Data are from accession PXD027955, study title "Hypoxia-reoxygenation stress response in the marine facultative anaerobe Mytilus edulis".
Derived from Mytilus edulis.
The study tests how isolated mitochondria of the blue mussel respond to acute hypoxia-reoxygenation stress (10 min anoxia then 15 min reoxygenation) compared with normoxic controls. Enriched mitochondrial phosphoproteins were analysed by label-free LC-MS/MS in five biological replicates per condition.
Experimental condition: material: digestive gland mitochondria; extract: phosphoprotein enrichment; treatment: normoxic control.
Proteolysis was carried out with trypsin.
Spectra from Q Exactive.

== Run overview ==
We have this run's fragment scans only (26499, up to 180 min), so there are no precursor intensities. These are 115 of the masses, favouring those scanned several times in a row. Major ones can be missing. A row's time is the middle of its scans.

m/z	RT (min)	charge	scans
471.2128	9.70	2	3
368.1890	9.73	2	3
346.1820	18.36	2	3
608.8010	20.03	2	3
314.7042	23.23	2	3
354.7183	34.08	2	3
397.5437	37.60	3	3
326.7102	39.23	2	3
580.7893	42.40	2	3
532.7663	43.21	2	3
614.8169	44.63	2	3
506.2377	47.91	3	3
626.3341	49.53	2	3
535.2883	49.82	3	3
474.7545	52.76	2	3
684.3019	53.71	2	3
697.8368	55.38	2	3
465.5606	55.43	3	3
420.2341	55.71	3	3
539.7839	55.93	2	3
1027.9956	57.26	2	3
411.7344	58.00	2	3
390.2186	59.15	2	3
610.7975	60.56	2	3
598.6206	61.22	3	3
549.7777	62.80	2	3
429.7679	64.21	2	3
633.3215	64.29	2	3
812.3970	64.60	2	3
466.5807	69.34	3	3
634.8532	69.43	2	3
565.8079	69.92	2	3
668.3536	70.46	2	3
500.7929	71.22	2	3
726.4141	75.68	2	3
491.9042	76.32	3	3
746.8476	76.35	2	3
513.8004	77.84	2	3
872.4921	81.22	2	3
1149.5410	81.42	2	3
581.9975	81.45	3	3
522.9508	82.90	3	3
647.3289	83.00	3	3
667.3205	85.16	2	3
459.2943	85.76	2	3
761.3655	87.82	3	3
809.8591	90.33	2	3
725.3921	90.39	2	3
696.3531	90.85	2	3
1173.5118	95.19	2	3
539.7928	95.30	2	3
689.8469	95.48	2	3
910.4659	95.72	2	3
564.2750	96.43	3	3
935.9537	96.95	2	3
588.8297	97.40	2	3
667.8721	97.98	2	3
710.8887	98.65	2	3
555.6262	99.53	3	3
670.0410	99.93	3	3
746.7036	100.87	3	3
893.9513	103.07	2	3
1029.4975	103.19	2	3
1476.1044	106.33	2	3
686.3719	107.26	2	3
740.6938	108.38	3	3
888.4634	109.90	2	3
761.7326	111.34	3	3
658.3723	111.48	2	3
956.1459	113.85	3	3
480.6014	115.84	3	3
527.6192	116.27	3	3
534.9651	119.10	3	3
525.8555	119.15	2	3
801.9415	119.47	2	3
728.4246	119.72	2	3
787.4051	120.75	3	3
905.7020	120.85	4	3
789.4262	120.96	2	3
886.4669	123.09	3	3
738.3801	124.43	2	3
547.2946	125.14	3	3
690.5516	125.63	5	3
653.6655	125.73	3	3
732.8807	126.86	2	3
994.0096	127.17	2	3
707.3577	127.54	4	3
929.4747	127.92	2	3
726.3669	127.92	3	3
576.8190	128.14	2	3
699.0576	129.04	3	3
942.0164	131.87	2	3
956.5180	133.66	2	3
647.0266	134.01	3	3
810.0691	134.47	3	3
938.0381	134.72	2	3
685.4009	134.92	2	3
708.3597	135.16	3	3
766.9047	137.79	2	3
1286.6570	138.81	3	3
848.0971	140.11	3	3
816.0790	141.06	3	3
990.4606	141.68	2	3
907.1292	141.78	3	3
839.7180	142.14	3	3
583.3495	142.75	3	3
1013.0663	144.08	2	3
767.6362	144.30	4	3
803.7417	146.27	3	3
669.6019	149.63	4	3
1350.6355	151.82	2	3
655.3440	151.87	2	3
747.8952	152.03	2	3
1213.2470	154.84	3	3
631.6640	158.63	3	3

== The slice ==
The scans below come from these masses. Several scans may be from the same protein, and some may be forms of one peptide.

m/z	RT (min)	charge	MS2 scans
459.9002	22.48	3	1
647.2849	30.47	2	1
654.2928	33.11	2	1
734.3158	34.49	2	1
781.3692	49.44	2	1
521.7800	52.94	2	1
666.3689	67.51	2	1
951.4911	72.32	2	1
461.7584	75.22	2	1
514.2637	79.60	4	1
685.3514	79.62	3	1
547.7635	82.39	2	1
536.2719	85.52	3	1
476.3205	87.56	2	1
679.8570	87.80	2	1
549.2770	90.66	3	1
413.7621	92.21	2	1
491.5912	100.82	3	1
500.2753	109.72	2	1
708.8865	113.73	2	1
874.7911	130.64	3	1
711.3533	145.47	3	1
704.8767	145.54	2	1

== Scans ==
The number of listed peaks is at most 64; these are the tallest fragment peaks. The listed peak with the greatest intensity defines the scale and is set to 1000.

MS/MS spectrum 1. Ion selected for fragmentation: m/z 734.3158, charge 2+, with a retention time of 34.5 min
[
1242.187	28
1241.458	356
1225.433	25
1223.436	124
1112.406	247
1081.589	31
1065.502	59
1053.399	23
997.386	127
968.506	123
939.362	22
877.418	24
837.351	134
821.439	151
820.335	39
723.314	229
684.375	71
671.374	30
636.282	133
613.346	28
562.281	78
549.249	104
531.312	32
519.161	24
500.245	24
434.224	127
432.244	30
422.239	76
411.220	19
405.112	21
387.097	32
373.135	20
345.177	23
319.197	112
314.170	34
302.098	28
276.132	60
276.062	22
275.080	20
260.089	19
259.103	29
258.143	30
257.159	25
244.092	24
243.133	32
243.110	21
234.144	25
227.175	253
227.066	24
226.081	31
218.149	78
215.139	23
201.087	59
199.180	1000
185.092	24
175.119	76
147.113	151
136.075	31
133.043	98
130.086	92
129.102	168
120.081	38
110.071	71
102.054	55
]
Leading candidate: LIEDC[Carbamidomethyl]NSSDDTAK (confident)
Protein: ubiquitinyl hydrolase 1 (MEDL_16829, A0A8S3R4V8)
Peak labels:
102.05  imm. E
129.10  y1-H2O
130.09  y1-NH3
133.04  imm. C(cam)
147.11  y1
199.18  a2
215.14  int(IE-CO)
218.15  y2
227.18  b2
243.13  int(IE)
275.08  int(C[Carbamidomethyl]N)
276.06  int(DC[Carbamidomethyl])
319.20  y3
434.22  y4
549.25  y5
636.28  y6
723.31  y7
820.34  y8-NH3
837.35  y8
997.39  y9
1112.41  y10
1223.44  y11-H2O
1241.46  y11

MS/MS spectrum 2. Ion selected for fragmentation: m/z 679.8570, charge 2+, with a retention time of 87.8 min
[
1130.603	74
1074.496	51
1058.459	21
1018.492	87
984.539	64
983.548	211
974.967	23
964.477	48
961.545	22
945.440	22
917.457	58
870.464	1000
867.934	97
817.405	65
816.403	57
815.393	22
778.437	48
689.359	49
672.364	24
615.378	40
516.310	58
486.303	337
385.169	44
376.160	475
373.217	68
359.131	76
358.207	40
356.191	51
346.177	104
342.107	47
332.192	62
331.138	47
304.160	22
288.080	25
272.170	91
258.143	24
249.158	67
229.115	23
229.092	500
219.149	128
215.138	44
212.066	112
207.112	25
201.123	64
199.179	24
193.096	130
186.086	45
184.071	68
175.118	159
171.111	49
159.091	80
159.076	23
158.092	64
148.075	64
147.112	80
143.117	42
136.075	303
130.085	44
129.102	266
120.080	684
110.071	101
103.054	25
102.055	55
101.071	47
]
Leading candidate: NNFLPTADLPTR (confident)
Protein: ubiquitinyl hydrolase 1 (MEDL_16829, A0A8S3R4V8)
Peak labels:
120.08  imm. F
158.09  y1-NH3
175.12  y1
212.07  b2-NH3
229.09  b2
356.19  y3-NH3
359.13  b3-NH3
373.22  y3
376.16  b3
385.17  int(PTAD)
486.30  y4
672.36  y6
870.46  y8
983.55  y9

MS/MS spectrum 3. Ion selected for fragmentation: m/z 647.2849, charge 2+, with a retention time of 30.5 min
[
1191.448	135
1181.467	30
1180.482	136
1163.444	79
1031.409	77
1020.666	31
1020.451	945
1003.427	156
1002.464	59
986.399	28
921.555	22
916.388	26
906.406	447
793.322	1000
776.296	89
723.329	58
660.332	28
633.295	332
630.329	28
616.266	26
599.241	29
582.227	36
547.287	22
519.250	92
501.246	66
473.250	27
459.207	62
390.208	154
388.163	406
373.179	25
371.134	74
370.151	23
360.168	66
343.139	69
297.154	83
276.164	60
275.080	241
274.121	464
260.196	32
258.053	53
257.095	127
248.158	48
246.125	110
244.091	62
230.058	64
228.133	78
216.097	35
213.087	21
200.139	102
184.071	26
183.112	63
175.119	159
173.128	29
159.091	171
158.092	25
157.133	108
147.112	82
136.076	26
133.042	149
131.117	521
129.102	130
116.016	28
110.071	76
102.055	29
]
Leading candidate: LC[Carbamidomethyl]NIC[Carbamidomethyl]NENTR (confident)
Protein: ubiquitinyl hydrolase 1 (MEDL_16829, A0A8S3R4V8)
Peak labels:
102.06  imm. E
133.04  imm. C(cam)
158.09  y1-NH3
175.12  y1
200.14  int(NI-CO)
216.10  int(NT)
228.13  int(NI)
244.09  int(NE)
246.13  a2
274.12  b2
275.08  int(C[Carbamidomethyl]N)
276.16  y2
360.17  a3
370.15  b3-H2O
371.13  b3-NH3
373.18  y3-NH3
388.16  b3
390.21  y3
473.25  a4
501.25  b4
519.25  y4
582.23  y9-NH3²⁺
616.27  y5-NH3
633.30  y5
776.30  y6-NH3
793.32  y6
906.41  y7
1003.43  y8-NH3
1020.45  y8
1163.44  y9-NH3
1180.48  y9

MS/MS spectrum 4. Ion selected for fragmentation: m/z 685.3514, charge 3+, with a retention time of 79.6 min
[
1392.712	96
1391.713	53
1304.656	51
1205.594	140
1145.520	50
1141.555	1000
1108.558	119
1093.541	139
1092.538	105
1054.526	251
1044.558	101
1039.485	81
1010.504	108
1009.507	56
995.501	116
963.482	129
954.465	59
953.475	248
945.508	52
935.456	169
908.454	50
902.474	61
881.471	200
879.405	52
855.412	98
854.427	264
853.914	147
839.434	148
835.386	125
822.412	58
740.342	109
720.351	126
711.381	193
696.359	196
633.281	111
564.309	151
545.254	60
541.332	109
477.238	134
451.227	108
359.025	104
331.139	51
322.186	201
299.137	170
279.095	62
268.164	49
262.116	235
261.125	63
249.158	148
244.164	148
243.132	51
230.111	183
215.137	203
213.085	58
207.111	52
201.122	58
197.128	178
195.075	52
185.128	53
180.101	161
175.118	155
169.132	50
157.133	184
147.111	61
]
Leading candidate: ALYDTVSVLEKDKDSTNR (confident)
Protein: ubiquitinyl hydrolase 1 (MEDL_16829, A0A8S3R4V8)
Peak labels:
157.13  a2
175.12  y1
185.13  b2
477.24  y4
696.36  y12²⁺
720.35  y6
835.39  y7
853.91  y15²⁺
935.46  y16²⁺
963.48  y8
1092.54  y9
1093.54  y9 isotope
1205.59  y10
1304.66  y11
1391.71  y12

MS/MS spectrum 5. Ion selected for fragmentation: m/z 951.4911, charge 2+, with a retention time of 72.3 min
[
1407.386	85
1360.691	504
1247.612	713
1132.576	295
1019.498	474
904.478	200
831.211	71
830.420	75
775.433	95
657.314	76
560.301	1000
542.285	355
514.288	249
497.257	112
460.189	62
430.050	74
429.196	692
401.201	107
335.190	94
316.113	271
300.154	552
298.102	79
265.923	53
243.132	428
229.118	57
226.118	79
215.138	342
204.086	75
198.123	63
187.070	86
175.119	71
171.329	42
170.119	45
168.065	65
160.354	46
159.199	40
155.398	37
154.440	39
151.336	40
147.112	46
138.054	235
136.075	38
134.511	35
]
Leading candidate: IEGEIIDIDESKPQSTK (confident)
Protein: ubiquitinyl hydrolase 1 (MEDL_16829, A0A8S3R4V8)
Peak labels:
147.11  y1
187.07  int(EG)
198.12  int(PQ-CO)
215.14  a2
226.12  int(PQ)
229.12  int(ID)
243.13  b2
298.10  int(EGE-H2O)
300.15  b3
316.11  int(EGE)
335.19  y3
401.20  a4
429.20  b4
514.29  a5
542.29  b5
560.30  y5
775.43  y7
830.42  y15²⁺
904.48  y8
1019.50  y9
1132.58  y10
1247.61  y11
1360.69  y12

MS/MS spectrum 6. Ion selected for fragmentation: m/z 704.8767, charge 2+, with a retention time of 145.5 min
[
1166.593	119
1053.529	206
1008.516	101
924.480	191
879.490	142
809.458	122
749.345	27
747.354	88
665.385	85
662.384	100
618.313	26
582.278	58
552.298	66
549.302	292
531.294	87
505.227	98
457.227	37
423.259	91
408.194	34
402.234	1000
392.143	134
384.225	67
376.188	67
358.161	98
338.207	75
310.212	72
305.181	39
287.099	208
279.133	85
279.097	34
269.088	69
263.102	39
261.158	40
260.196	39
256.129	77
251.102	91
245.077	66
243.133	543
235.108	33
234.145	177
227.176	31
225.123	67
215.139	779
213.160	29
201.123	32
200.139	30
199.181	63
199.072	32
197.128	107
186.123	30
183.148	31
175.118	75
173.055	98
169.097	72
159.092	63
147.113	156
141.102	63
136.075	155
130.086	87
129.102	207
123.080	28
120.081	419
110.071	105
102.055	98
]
Leading candidate: ELIEDFLFPASK (probable)
Protein: ubiquitinyl hydrolase 1 (MEDL_16829, A0A8S3R4V8)
Peak labels:
102.06  a1
120.08  imm. F
129.10  y1-H2O
130.09  y1-NH3
141.10  int(PA-CO)
147.11  y1
169.10  int(PA)
199.18  int(LI-CO)
215.14  a2
225.12  b2-H2O
227.18  int(LI)
234.15  y2
235.11  int(DF-CO)
243.13  b2
245.08  int(ED)
256.13  int(PAS)
261.16  int(FL)
263.10  int(DF)
305.18  y3
338.21  b3-H2O
358.16  int(IED)
376.19  int(DFL)
384.23  y4-H2O
392.14  int(EDF)
402.23  y4
505.23  int(IEDF)
531.29  y5-H2O
549.30  y5
582.28  b5-H2O
662.38  y6
747.35  b6
809.46  y7
924.48  y8
1053.53  y9

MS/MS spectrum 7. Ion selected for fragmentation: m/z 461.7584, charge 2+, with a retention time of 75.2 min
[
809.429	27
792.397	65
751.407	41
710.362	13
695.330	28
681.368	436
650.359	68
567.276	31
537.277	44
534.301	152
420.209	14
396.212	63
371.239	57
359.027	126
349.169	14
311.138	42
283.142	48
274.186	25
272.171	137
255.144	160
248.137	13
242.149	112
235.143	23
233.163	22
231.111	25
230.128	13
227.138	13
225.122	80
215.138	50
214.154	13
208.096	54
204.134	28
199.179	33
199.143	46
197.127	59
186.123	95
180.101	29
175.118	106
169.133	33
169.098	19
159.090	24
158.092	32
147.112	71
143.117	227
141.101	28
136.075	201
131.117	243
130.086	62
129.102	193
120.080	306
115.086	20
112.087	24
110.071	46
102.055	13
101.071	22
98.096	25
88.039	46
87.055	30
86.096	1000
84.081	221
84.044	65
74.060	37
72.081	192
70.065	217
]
Leading candidate: LQFYVPR (confident)
Protein: ubiquitinyl hydrolase 1 (MEDL_16829, A0A8S3R4V8)
Peak labels:
70.07  imm. P
72.08  imm. V
84.04  imm. Q-NH3
86.10  imm. L/I
101.07  imm. Q
112.09  imm. R-NH3
120.08  imm. F
136.08  imm. Y
158.09  y1-NH3
169.13  int(VP-CO)
175.12  y1
197.13  int(VP)
214.15  a2
225.12  b2-NH3
242.15  b2
255.14  y2-NH3
272.17  y2
283.14  int(FY-CO)
311.14  int(FY)
371.24  y3
534.30  y4
681.37  y5
792.40  y6-NH3
809.43  y6

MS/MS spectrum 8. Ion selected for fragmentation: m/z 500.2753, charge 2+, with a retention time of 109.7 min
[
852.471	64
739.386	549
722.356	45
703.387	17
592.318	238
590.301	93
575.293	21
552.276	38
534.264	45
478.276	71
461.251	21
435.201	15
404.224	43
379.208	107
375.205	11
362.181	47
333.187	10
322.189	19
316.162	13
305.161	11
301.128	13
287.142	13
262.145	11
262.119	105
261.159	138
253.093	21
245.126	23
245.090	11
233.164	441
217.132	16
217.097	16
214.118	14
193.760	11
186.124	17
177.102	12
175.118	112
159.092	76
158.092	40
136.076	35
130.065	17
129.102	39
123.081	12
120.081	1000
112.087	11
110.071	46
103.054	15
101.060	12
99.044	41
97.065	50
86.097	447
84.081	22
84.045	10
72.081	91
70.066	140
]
Leading candidate: FLFNVGFR (confident)
Protein: ubiquitinyl hydrolase 1 (MEDL_16829, A0A8S3R4V8)
Peak labels:
72.08  imm. V
86.10  imm. L/I
112.09  imm. R-NH3
120.08  imm. F
158.09  y1-NH3
175.12  y1
186.12  int(NV-CO)
214.12  int(NV)
233.16  a2
261.16  b2
262.12  int(FN)
305.16  y2-NH3
322.19  y2
362.18  y3-NH3
375.21  int(LFN)
379.21  y3
461.25  y4-NH3
478.28  y4
575.29  y5-NH3
592.32  y5
722.36  y6-NH3
739.39  y6
852.47  y7

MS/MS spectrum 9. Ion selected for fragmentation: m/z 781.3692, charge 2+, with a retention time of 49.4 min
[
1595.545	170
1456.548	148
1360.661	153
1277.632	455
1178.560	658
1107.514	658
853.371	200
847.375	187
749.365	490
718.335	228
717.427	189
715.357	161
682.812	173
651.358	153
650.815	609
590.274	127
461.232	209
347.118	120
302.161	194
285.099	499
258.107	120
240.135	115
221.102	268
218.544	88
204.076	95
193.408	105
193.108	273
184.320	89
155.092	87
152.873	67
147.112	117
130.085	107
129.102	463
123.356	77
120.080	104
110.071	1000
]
Leading candidate: HM[Oxidation]VAFIEQEANEK (confident)
Protein: ATPeV1E (MEDL_6893, A0A8S3Q8I9)
Peak labels:
110.07  imm. H
120.08  imm. F
129.10  y1-H2O
130.09  y1-NH3
147.11  y1
221.10  b2-CH4SO
258.11  int(EQ)
285.10  b2
461.23  y4
590.27  y5
651.36  b6-CH4SO
715.36  b6
718.34  y6
749.37  precursor-CH4SO²⁺
847.38  y7
1107.51  y9
1178.56  y10
1277.63  y11
1360.66  y12-CH4SO

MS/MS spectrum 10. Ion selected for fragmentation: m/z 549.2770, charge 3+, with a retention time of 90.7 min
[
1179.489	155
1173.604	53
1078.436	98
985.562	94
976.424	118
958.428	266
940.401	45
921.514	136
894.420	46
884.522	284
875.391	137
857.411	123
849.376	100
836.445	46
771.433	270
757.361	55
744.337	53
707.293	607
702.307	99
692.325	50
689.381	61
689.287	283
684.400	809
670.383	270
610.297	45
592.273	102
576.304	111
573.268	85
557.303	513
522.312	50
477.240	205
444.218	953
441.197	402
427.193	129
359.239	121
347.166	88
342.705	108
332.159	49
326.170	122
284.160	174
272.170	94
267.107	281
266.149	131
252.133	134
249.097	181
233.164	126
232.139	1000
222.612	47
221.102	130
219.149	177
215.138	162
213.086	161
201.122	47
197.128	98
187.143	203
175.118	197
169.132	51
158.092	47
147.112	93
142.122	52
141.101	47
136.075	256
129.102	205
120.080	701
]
Leading candidate: EHPDLDPATILPDGR (confident)
Protein: ubiquitinyl hydrolase 1 (MEDL_16829, A0A8S3R4V8)
Peak labels:
158.09  y1-NH3
175.12  y1
187.14  int(TI-CO)
197.13  int(TI-H2O)
213.09  int(PD)
215.14  int(TI)
222.61  y4²⁺
232.14  y2
249.10  b2-H2O
267.11  b2
326.17  int(PDL)
347.17  y3
427.19  y4-NH3
441.20  int(PDLD)
444.22  y4
557.30  y5
592.27  b5
670.38  y6
689.29  b6-H2O
707.29  b6
771.43  y7
875.39  b8
921.51  y9-H2O
958.43  b9-H2O
976.42  b9

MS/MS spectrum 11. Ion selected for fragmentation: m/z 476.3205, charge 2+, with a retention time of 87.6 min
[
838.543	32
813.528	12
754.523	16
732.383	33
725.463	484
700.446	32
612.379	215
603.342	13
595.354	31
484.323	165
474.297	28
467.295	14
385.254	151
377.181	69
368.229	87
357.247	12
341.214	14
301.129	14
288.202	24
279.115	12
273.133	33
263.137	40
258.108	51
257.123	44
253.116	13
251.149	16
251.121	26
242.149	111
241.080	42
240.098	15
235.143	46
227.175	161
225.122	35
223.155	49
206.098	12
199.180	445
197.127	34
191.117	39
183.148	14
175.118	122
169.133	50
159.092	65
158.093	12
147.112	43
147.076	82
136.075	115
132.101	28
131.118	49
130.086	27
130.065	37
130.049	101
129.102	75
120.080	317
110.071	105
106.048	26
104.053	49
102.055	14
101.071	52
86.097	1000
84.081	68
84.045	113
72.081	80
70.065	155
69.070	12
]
Leading candidate: LILQVPLR (confident)
Protein: ubiquitinyl hydrolase 1 (MEDL_16829, A0A8S3R4V8)
Peak labels:
70.07  imm. P
72.08  imm. V
84.05  imm. Q-NH3
86.10  imm. L/I
101.07  imm. Q
158.09  y1-NH3
169.13  int(VP-CO)
175.12  y1
197.13  int(VP)
199.18  a2
227.18  b2
242.15  int(LQ)
288.20  y2
341.21  int(LQV)
368.23  y3-NH3
385.25  y3
467.30  y4-NH3
484.32  y4
595.35  y5-NH3
612.38  y5
725.46  y6
838.54  y7

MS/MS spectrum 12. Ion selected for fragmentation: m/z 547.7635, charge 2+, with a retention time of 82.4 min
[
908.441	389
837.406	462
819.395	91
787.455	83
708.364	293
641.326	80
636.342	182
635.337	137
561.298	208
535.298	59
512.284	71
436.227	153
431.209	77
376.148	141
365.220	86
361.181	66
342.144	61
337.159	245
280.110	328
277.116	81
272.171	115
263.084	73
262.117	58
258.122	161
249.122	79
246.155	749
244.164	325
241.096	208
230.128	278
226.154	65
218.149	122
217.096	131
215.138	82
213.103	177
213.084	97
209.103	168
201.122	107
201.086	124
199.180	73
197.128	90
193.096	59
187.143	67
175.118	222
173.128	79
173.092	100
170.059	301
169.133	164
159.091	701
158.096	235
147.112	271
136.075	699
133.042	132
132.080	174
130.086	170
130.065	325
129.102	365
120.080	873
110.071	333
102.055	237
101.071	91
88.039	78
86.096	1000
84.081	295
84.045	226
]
Leading candidate: WAEEERFK (probable)
Protein: TMEM237 (MEDL_30106, A0A8S3SAP5)
Peak labels:
84.05  imm. E-H2O
84.08  imm. K-NH3
102.06  imm. E
120.08  imm. F
129.10  y1-H2O
130.09  y1-NH3
147.11  y1
159.09  imm. W
230.13  a2
258.12  b2
708.36  y5
819.40  y6-H2O
837.41  y6
908.44  y7
Further peaks fit a co-eluting peptide: AHQVVEDGYEFFAK/3 at m/z 547.26, with b2 209.10, y2 218.15, b3 337.16, b4 436.23, y4 512.28, b5 535.30, y5 641.33

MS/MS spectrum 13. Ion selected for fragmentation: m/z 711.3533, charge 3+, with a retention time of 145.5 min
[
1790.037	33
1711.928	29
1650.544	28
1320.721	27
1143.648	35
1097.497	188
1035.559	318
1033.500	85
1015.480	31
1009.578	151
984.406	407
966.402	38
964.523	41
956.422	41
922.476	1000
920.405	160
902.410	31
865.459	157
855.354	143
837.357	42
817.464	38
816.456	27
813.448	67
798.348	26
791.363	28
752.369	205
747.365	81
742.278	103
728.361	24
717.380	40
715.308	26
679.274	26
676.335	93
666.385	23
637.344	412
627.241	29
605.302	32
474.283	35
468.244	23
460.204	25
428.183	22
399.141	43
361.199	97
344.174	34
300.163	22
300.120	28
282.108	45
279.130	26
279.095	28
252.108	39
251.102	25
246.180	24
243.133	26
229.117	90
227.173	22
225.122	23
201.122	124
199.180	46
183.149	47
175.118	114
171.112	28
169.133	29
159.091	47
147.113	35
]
Leading candidate: GGHM[Oxidation]IDDLELIGLDYLWR (confident)
Protein: ubiquitinyl hydrolase 1 (MEDL_16829, A0A8S3R4V8)
Peak labels:
159.09  imm. W
171.11  int(IG)
175.12  y1
199.18  int(LI-CO)
201.12  int(ID-CO)
225.12  int(LE-H2O)
227.17  int(LI)
229.12  int(ID)
243.13  int(LE)
251.10  int(DY-CO)
252.11  b3
279.10  int(DY)
344.17  y2-NH3
361.20  y2
399.14  b4
428.18  b8²⁺
474.28  y3
637.34  y4
742.28  b7
752.37  y5
791.36  b8-CH4SO
837.36  b8-H2O
855.35  b8
865.46  y6
920.41  b9-CH4SO
922.48  y7
966.40  b9-H2O
984.41  b9
1035.56  y8
1097.50  b10

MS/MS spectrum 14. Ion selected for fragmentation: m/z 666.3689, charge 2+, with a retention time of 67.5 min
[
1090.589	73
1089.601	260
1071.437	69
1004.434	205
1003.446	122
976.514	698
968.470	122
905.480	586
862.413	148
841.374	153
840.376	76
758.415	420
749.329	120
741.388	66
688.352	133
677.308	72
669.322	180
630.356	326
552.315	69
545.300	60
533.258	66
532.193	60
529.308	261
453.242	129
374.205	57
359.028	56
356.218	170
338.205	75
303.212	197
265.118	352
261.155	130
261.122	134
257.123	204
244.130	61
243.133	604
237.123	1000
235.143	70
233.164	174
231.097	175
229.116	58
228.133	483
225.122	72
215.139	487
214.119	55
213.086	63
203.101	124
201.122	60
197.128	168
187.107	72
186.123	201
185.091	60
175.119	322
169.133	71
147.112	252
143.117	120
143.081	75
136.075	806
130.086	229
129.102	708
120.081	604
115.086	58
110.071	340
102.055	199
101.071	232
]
Leading candidate: ELLAFQTPEKR (confident)
Protein: ubiquitinyl hydrolase 1 (MEDL_16829, A0A8S3R4V8)
Peak labels:
101.07  imm. Q
102.06  a1
120.08  imm. F
175.12  y1
215.14  a2
225.12  b2-H2O
243.13  b2
303.21  y2
338.21  b3-H2O
356.22  b3
453.24  y7²⁺
529.31  y4
545.30  y9²⁺
630.36  y5
741.39  y6-NH3
758.42  y6
905.48  y7
976.51  y8
1089.60  y9

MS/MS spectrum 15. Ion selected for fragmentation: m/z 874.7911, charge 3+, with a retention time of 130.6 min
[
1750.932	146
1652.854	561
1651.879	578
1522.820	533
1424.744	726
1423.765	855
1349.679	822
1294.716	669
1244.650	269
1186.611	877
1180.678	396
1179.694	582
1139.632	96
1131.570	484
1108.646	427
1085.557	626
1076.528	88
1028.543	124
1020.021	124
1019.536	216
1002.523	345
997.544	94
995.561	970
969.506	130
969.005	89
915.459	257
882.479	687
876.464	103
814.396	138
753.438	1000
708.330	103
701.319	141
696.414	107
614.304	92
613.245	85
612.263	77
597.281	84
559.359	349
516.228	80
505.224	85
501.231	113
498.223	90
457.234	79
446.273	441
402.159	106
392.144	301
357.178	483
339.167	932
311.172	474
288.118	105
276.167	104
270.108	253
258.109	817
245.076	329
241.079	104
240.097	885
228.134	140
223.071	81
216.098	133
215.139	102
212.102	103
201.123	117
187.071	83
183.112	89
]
Leading candidate: EQVLNTGEVEVEDALLEGHLGITR via the M+1 peak (probable)
Protein: ubiquitinyl hydrolase 1 (MEDL_16829, A0A8S3R4V8)
Peak labels:
187.07  int(GE)
215.14  int(IT)
216.10  int(NT)
228.13  int(QV)
240.10  b2-H2O
241.08  b2-NH3
245.08  int(ED)
258.11  b2
270.11  int(TGE-H2O)
276.17  y2
288.12  int(TGE)
339.17  b3-H2O
357.18  b3
402.16  int(NTGE)
446.27  y4
457.23  int(EVEV)
559.36  y5
696.41  y6
753.44  y7
882.48  y8
969.01  y18²⁺
969.51  y18²⁺ isotope
995.56  y9
1019.54  y19²⁺
1108.65  y10
1179.69  y11
1294.72  y12
1423.77  y13
1522.82  y14
1651.88  y15
1750.93  y16

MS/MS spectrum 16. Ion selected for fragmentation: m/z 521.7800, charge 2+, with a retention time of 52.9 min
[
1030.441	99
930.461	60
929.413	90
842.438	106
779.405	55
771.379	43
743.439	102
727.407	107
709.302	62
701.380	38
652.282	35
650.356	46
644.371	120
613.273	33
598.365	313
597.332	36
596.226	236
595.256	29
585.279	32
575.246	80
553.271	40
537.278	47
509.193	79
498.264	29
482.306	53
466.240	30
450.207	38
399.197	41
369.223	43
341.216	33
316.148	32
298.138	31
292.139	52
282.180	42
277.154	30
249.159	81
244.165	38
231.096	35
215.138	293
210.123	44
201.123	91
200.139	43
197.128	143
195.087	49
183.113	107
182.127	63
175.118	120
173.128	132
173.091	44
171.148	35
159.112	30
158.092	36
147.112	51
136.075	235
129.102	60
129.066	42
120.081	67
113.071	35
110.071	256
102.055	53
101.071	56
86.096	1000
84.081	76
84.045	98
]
Leading candidate: LSDEPVNLR (probable)
Protein: ubiquitinyl hydrolase 1 (MEDL_16829, A0A8S3R4V8)
Peak labels:
84.05  imm. E-H2O
86.10  imm. L/I
102.06  imm. E
158.09  y1-NH3
173.13  a2
175.12  y1
183.11  b2-H2O
201.12  b2
298.14  b3-H2O
316.15  b3
598.37  y5
727.41  y6
842.44  y7

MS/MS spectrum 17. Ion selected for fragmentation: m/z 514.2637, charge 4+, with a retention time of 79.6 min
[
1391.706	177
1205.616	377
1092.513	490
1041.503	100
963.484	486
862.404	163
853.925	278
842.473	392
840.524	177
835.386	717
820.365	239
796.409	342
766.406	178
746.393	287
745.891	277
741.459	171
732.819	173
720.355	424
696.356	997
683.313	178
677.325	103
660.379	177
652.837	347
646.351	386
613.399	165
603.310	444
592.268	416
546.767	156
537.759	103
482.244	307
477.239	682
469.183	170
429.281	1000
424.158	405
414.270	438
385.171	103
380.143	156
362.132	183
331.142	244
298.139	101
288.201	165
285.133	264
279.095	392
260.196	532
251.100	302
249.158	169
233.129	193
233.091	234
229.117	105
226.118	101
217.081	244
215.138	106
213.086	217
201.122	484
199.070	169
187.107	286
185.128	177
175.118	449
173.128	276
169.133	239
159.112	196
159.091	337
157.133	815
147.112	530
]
The same neutral mass as scan 4, in a different charge state and at about the same time. The peaks in common include scan 4's y6, y7, y8, y9, y10, y12, y12²⁺ and y15²⁺.
Leading candidate: ALYDTVSVLEKDKDSTNR (confident)
Protein: ubiquitinyl hydrolase 1 (MEDL_16829, A0A8S3R4V8)
Peak labels:
157.13  a2
159.11  int(VS-CO)
173.13  int(TV-CO)
175.12  y1
185.13  b2
187.11  int(VS)
199.07  int(DT-H2O)
201.12  int(TV)
217.08  int(DT)
251.10  int(YD-CO)
279.10  int(YD)
362.13  int(YDT-H2O)
380.14  int(YDT)
477.24  y4
482.24  y8²⁺
537.76  y9-H2O²⁺
546.77  y9²⁺
592.27  y5
603.31  y10²⁺
652.84  y11²⁺
696.36  y12²⁺
720.36  y6
745.89  y13²⁺
746.39  y13²⁺ isotope
796.41  y14²⁺
835.39  y7
853.93  y15²⁺
963.48  y8
1092.51  y9
1205.62  y10
1391.71  y12

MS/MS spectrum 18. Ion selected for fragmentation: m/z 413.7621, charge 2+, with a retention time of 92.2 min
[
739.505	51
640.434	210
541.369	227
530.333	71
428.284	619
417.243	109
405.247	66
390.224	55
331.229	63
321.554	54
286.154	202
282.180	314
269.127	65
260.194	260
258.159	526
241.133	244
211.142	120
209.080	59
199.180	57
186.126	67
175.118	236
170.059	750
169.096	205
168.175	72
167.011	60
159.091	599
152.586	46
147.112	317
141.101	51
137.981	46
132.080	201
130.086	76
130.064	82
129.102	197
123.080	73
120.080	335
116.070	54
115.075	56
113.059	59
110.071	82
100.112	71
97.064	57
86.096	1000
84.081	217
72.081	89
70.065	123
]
Leading candidate: WVLPALK (confident)
Protein: ubiquitinyl hydrolase 1 (MEDL_16829, A0A8S3R4V8)
Peak labels:
70.07  imm. P
72.08  imm. V
84.08  imm. K-NH3
86.10  imm. L/I
129.10  y1-H2O
130.09  y1-NH3
141.10  int(PA-CO)
147.11  y1
159.09  imm. W
169.10  int(PA)
211.14  int(LP)
258.16  a2
260.19  y2
282.18  int(LPA)
286.15  b2
331.23  y3
405.25  precursor-NH3²⁺
428.28  y4
541.37  y5
640.43  y6

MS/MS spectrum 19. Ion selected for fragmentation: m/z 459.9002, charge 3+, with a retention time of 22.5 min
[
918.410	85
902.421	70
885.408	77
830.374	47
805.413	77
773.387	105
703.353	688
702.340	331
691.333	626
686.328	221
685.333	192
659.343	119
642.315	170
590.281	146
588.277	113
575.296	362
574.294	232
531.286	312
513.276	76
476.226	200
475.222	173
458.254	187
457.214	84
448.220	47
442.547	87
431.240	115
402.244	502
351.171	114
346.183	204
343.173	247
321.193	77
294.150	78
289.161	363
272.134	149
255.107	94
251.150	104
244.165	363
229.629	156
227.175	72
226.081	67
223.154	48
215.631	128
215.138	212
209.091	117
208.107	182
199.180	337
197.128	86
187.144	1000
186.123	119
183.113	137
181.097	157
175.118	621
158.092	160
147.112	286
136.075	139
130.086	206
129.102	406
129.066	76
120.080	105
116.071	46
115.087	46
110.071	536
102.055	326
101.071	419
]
Leading candidate: QPLHENQELNR (confident)
Protein: Uncharacterized protein (MEDL_57681, A0A8S3UHQ3)
Peak labels:
101.07  a1
102.06  imm. E
110.07  imm. H
158.09  y1-NH3
175.12  y1
208.11  b2-H2O
209.09  b2-NH3
229.63  b4-H2O²⁺
272.13  y2-NH3
289.16  y2
294.15  b5-H2O²⁺
321.19  b3-H2O
351.17  b6-H2O²⁺
402.24  y3
458.25  b4-H2O
513.28  y4-H2O
531.29  y4
588.28  b5-NH3
642.32  y5-NH3
659.34  y5
773.39  y6
830.37  b7-NH3
885.41  y7-NH3
902.42  y7

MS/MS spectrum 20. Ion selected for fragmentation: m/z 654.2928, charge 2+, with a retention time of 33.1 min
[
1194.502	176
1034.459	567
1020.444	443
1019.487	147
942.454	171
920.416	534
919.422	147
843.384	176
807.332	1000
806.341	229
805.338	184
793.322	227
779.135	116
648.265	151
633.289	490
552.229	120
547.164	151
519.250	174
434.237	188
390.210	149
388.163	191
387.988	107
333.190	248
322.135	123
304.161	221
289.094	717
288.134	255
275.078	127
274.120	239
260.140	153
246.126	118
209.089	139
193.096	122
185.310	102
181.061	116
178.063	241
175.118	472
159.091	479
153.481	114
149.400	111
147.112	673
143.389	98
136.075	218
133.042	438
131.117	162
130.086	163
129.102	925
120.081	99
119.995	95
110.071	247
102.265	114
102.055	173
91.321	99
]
Relative to scan 3, the neutral mass is about 14.02 Da heavier. Recurring here: that scan's b2, b3, y1, y3, y4 and y5. Shifted by that mass: scan 3's y6 to 807.33, y7 to 920.42, y8 to 1034.46, y9 to 1194.50.
Leading candidate: LC[Carbamidomethyl]NIC[Propionamide]NENTR (probable)
Protein: ubiquitinyl hydrolase 1 (MEDL_16829, A0A8S3R4V8)
Peak labels:
102.06  imm. E
133.04  imm. C(cam)
175.12  y1
246.13  a2
274.12  b2
388.16  b3
390.21  y3
519.25  y4
633.29  y5
807.33  y6
920.42  y7
1034.46  y8
1194.50  y9

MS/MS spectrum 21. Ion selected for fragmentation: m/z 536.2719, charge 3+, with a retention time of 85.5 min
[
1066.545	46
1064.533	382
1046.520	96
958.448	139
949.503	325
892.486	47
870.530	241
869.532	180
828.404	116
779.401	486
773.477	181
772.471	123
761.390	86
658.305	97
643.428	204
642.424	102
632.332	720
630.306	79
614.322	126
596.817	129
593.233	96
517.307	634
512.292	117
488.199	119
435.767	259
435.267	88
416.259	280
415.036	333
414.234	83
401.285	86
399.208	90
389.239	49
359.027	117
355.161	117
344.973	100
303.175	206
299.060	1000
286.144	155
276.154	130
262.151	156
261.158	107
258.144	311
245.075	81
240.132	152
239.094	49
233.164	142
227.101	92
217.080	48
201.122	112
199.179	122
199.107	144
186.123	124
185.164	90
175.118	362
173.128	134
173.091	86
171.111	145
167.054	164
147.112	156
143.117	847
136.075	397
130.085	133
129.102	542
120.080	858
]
Leading candidate: GIDEKDGLFDTIQR (confident)
Protein: ubiquitinyl hydrolase 1 (MEDL_16829, A0A8S3R4V8)
Peak labels:
120.08  imm. F
143.12  a2
171.11  b2
175.12  y1
217.08  int(DT)
233.16  int(LF-CO)
245.08  int(DE)
258.14  a3
261.16  int(LF)
303.18  y2
414.23  int(KDGL)
416.26  y3
488.20  int(DEKD)
517.31  y4
596.82  y10²⁺
614.32  y5-H2O
630.31  a6
632.33  y5
658.31  b6
761.39  y6-H2O
779.40  y6
828.40  b8
892.49  y7
949.50  y8
958.45  b9-NH3
1046.52  y9-H2O
1064.53  y9

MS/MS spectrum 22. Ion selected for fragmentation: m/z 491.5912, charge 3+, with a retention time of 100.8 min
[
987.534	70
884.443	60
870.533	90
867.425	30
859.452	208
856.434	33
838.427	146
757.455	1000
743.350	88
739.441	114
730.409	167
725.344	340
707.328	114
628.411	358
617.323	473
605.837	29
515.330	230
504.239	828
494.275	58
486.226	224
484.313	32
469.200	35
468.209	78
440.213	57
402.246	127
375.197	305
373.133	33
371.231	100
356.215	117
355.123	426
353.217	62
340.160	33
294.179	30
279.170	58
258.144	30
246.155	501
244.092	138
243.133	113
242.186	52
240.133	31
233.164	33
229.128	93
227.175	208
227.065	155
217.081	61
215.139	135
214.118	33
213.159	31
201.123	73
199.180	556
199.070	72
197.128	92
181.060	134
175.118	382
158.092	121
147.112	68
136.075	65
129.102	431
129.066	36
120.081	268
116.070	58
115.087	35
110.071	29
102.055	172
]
Leading candidate: EDQLKELLEEAR (confident)
Protein: ATPeV1E (MEDL_6893, A0A8S3Q8I9)
Peak labels:
102.06  a1
158.09  y1-NH3
175.12  y1
199.18  int(LL-CO)
215.14  int(EL-CO)
217.08  a2
227.07  b2-H2O
227.18  int(LL)
229.13  y2-NH3
240.13  int(KE-H2O)
242.19  int(LK)
243.13  int(EL)
244.09  int(DQ)
246.16  y2
258.14  int(KE)
355.12  b3-H2O
356.22  int(ELL)
373.13  b3
375.20  y3
468.21  b4-H2O
484.31  int(LKEL)
486.23  y4-H2O
494.28  y8²⁺
504.24  y4
605.84  y10-H2O²⁺
617.32  y5
725.34  b6-H2O
730.41  y6
743.35  b6
838.43  b7-H2O
856.43  b7
859.45  y7
987.53  y8

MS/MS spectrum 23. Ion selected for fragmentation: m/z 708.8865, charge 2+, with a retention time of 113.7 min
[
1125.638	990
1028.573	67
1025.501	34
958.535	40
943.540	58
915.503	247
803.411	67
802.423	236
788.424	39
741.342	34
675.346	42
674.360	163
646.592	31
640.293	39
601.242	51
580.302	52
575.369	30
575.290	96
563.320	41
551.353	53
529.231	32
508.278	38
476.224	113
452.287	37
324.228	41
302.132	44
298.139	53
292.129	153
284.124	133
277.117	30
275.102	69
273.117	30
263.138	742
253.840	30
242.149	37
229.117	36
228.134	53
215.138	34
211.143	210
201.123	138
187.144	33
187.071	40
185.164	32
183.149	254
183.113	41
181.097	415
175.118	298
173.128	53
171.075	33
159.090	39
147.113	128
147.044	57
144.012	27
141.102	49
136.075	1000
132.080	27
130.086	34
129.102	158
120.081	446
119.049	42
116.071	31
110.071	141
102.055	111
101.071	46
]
Leading candidate: YQPLLQVVWDR (confident)
Protein: Acidic fibroblast growth factor intracellular-binding protein,Acidic fibroblast growth factor intracellular-binding protein B (MEDL_15292, A0A8S3QYA7)
Peak labels:
101.07  imm. Q
136.08  imm. Y
159.09  imm. W
175.12  y1
183.15  int(PL-CO)
211.14  int(PL)
228.13  int(QV)
242.15  int(LQ)
273.12  y2-NH3
275.10  b2-NH3
292.13  b2
324.23  int(PLL)
452.29  int(QPLL)
476.22  y3
551.35  int(PLLQV)
563.32  y9²⁺
575.29  y4
674.36  y5
802.42  y6
915.50  y7
1028.57  y8
1125.64  y9

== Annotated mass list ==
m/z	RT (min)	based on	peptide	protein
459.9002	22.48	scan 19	QPLHENQELNR	Uncharacterized protein (A0A8S3UHQ3)
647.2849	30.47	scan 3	LC[Carbamidomethyl]NIC[Carbamidomethyl]NENTR	ubiquitinyl hydrolase 1 (A0A8S3R4V8)
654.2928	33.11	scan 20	LC[Carbamidomethyl]NIC[Propionamide]NENTR	ubiquitinyl hydrolase 1 (A0A8S3R4V8)
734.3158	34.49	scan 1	LIEDC[Carbamidomethyl]NSSDDTAK	ubiquitinyl hydrolase 1 (A0A8S3R4V8)
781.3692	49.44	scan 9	HM[Oxidation]VAFIEQEANEK	ATPeV1E (A0A8S3Q8I9)
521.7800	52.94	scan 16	LSDEPVNLR	ubiquitinyl hydrolase 1 (A0A8S3R4V8)
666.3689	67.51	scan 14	ELLAFQTPEKR	ubiquitinyl hydrolase 1 (A0A8S3R4V8)
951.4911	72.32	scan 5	IEGEIIDIDESKPQSTK	ubiquitinyl hydrolase 1 (A0A8S3R4V8)
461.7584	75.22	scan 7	LQFYVPR	ubiquitinyl hydrolase 1 (A0A8S3R4V8)
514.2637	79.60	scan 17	ALYDTVSVLEKDKDSTNR	ubiquitinyl hydrolase 1 (A0A8S3R4V8)
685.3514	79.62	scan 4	ALYDTVSVLEKDKDSTNR	ubiquitinyl hydrolase 1 (A0A8S3R4V8)
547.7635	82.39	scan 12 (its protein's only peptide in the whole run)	WAEEERFK	TMEM237 (A0A8S3SAP5) (rests on one peptide)
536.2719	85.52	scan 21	GIDEKDGLFDTIQR	ubiquitinyl hydrolase 1 (A0A8S3R4V8)
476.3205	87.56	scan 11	LILQVPLR	ubiquitinyl hydrolase 1 (A0A8S3R4V8)
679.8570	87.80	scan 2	NNFLPTADLPTR	ubiquitinyl hydrolase 1 (A0A8S3R4V8)
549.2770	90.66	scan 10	EHPDLDPATILPDGR	ubiquitinyl hydrolase 1 (A0A8S3R4V8)
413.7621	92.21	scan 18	WVLPALK	ubiquitinyl hydrolase 1 (A0A8S3R4V8)
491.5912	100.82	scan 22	EDQLKELLEEAR	ATPeV1E (A0A8S3Q8I9)
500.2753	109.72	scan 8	FLFNVGFR	ubiquitinyl hydrolase 1 (A0A8S3R4V8)
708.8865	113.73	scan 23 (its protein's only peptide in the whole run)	YQPLLQVVWDR	Acidic fibroblast growth factor intracellular-binding protein,Acidic fibroblast growth factor intracellular-binding protein B (A0A8S3QYA7) (rests on one peptide)
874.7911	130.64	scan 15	EQVLNTGEVEVEDALLEGHLGITR via the M+1 peak	ubiquitinyl hydrolase 1 (A0A8S3R4V8)
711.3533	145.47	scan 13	GGHM[Oxidation]IDDLELIGLDYLWR	ubiquitinyl hydrolase 1 (A0A8S3R4V8)
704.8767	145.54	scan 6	ELIEDFLFPASK	ubiquitinyl hydrolase 1 (A0A8S3R4V8)

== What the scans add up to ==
- Scans 1, 2, 3, 4, 5, 6, 7, 8, 10, 11, 13, 14, 15, 16, 17, 18, 20 and 21: 16 peptides of ubiquitinyl hydrolase 1 (MEDL_16829, A0A8S3R4V8). These scans cover residues 568-574, 637-651, 764-781, 830-847, 953-960, 1057-1066, 1132-1143, 1405-1439, 1454-1465, 1645-1651, 1659-1667, 1821-1837, 2022-2029, 2271-2283 and 2343-2356 of its 2565 residues.
- Scans 9 and 22: 2 peptides of ATPeV1E (MEDL_6893, A0A8S3Q8I9). These scans cover residues 14-26 and 88-99 of its 179 residues.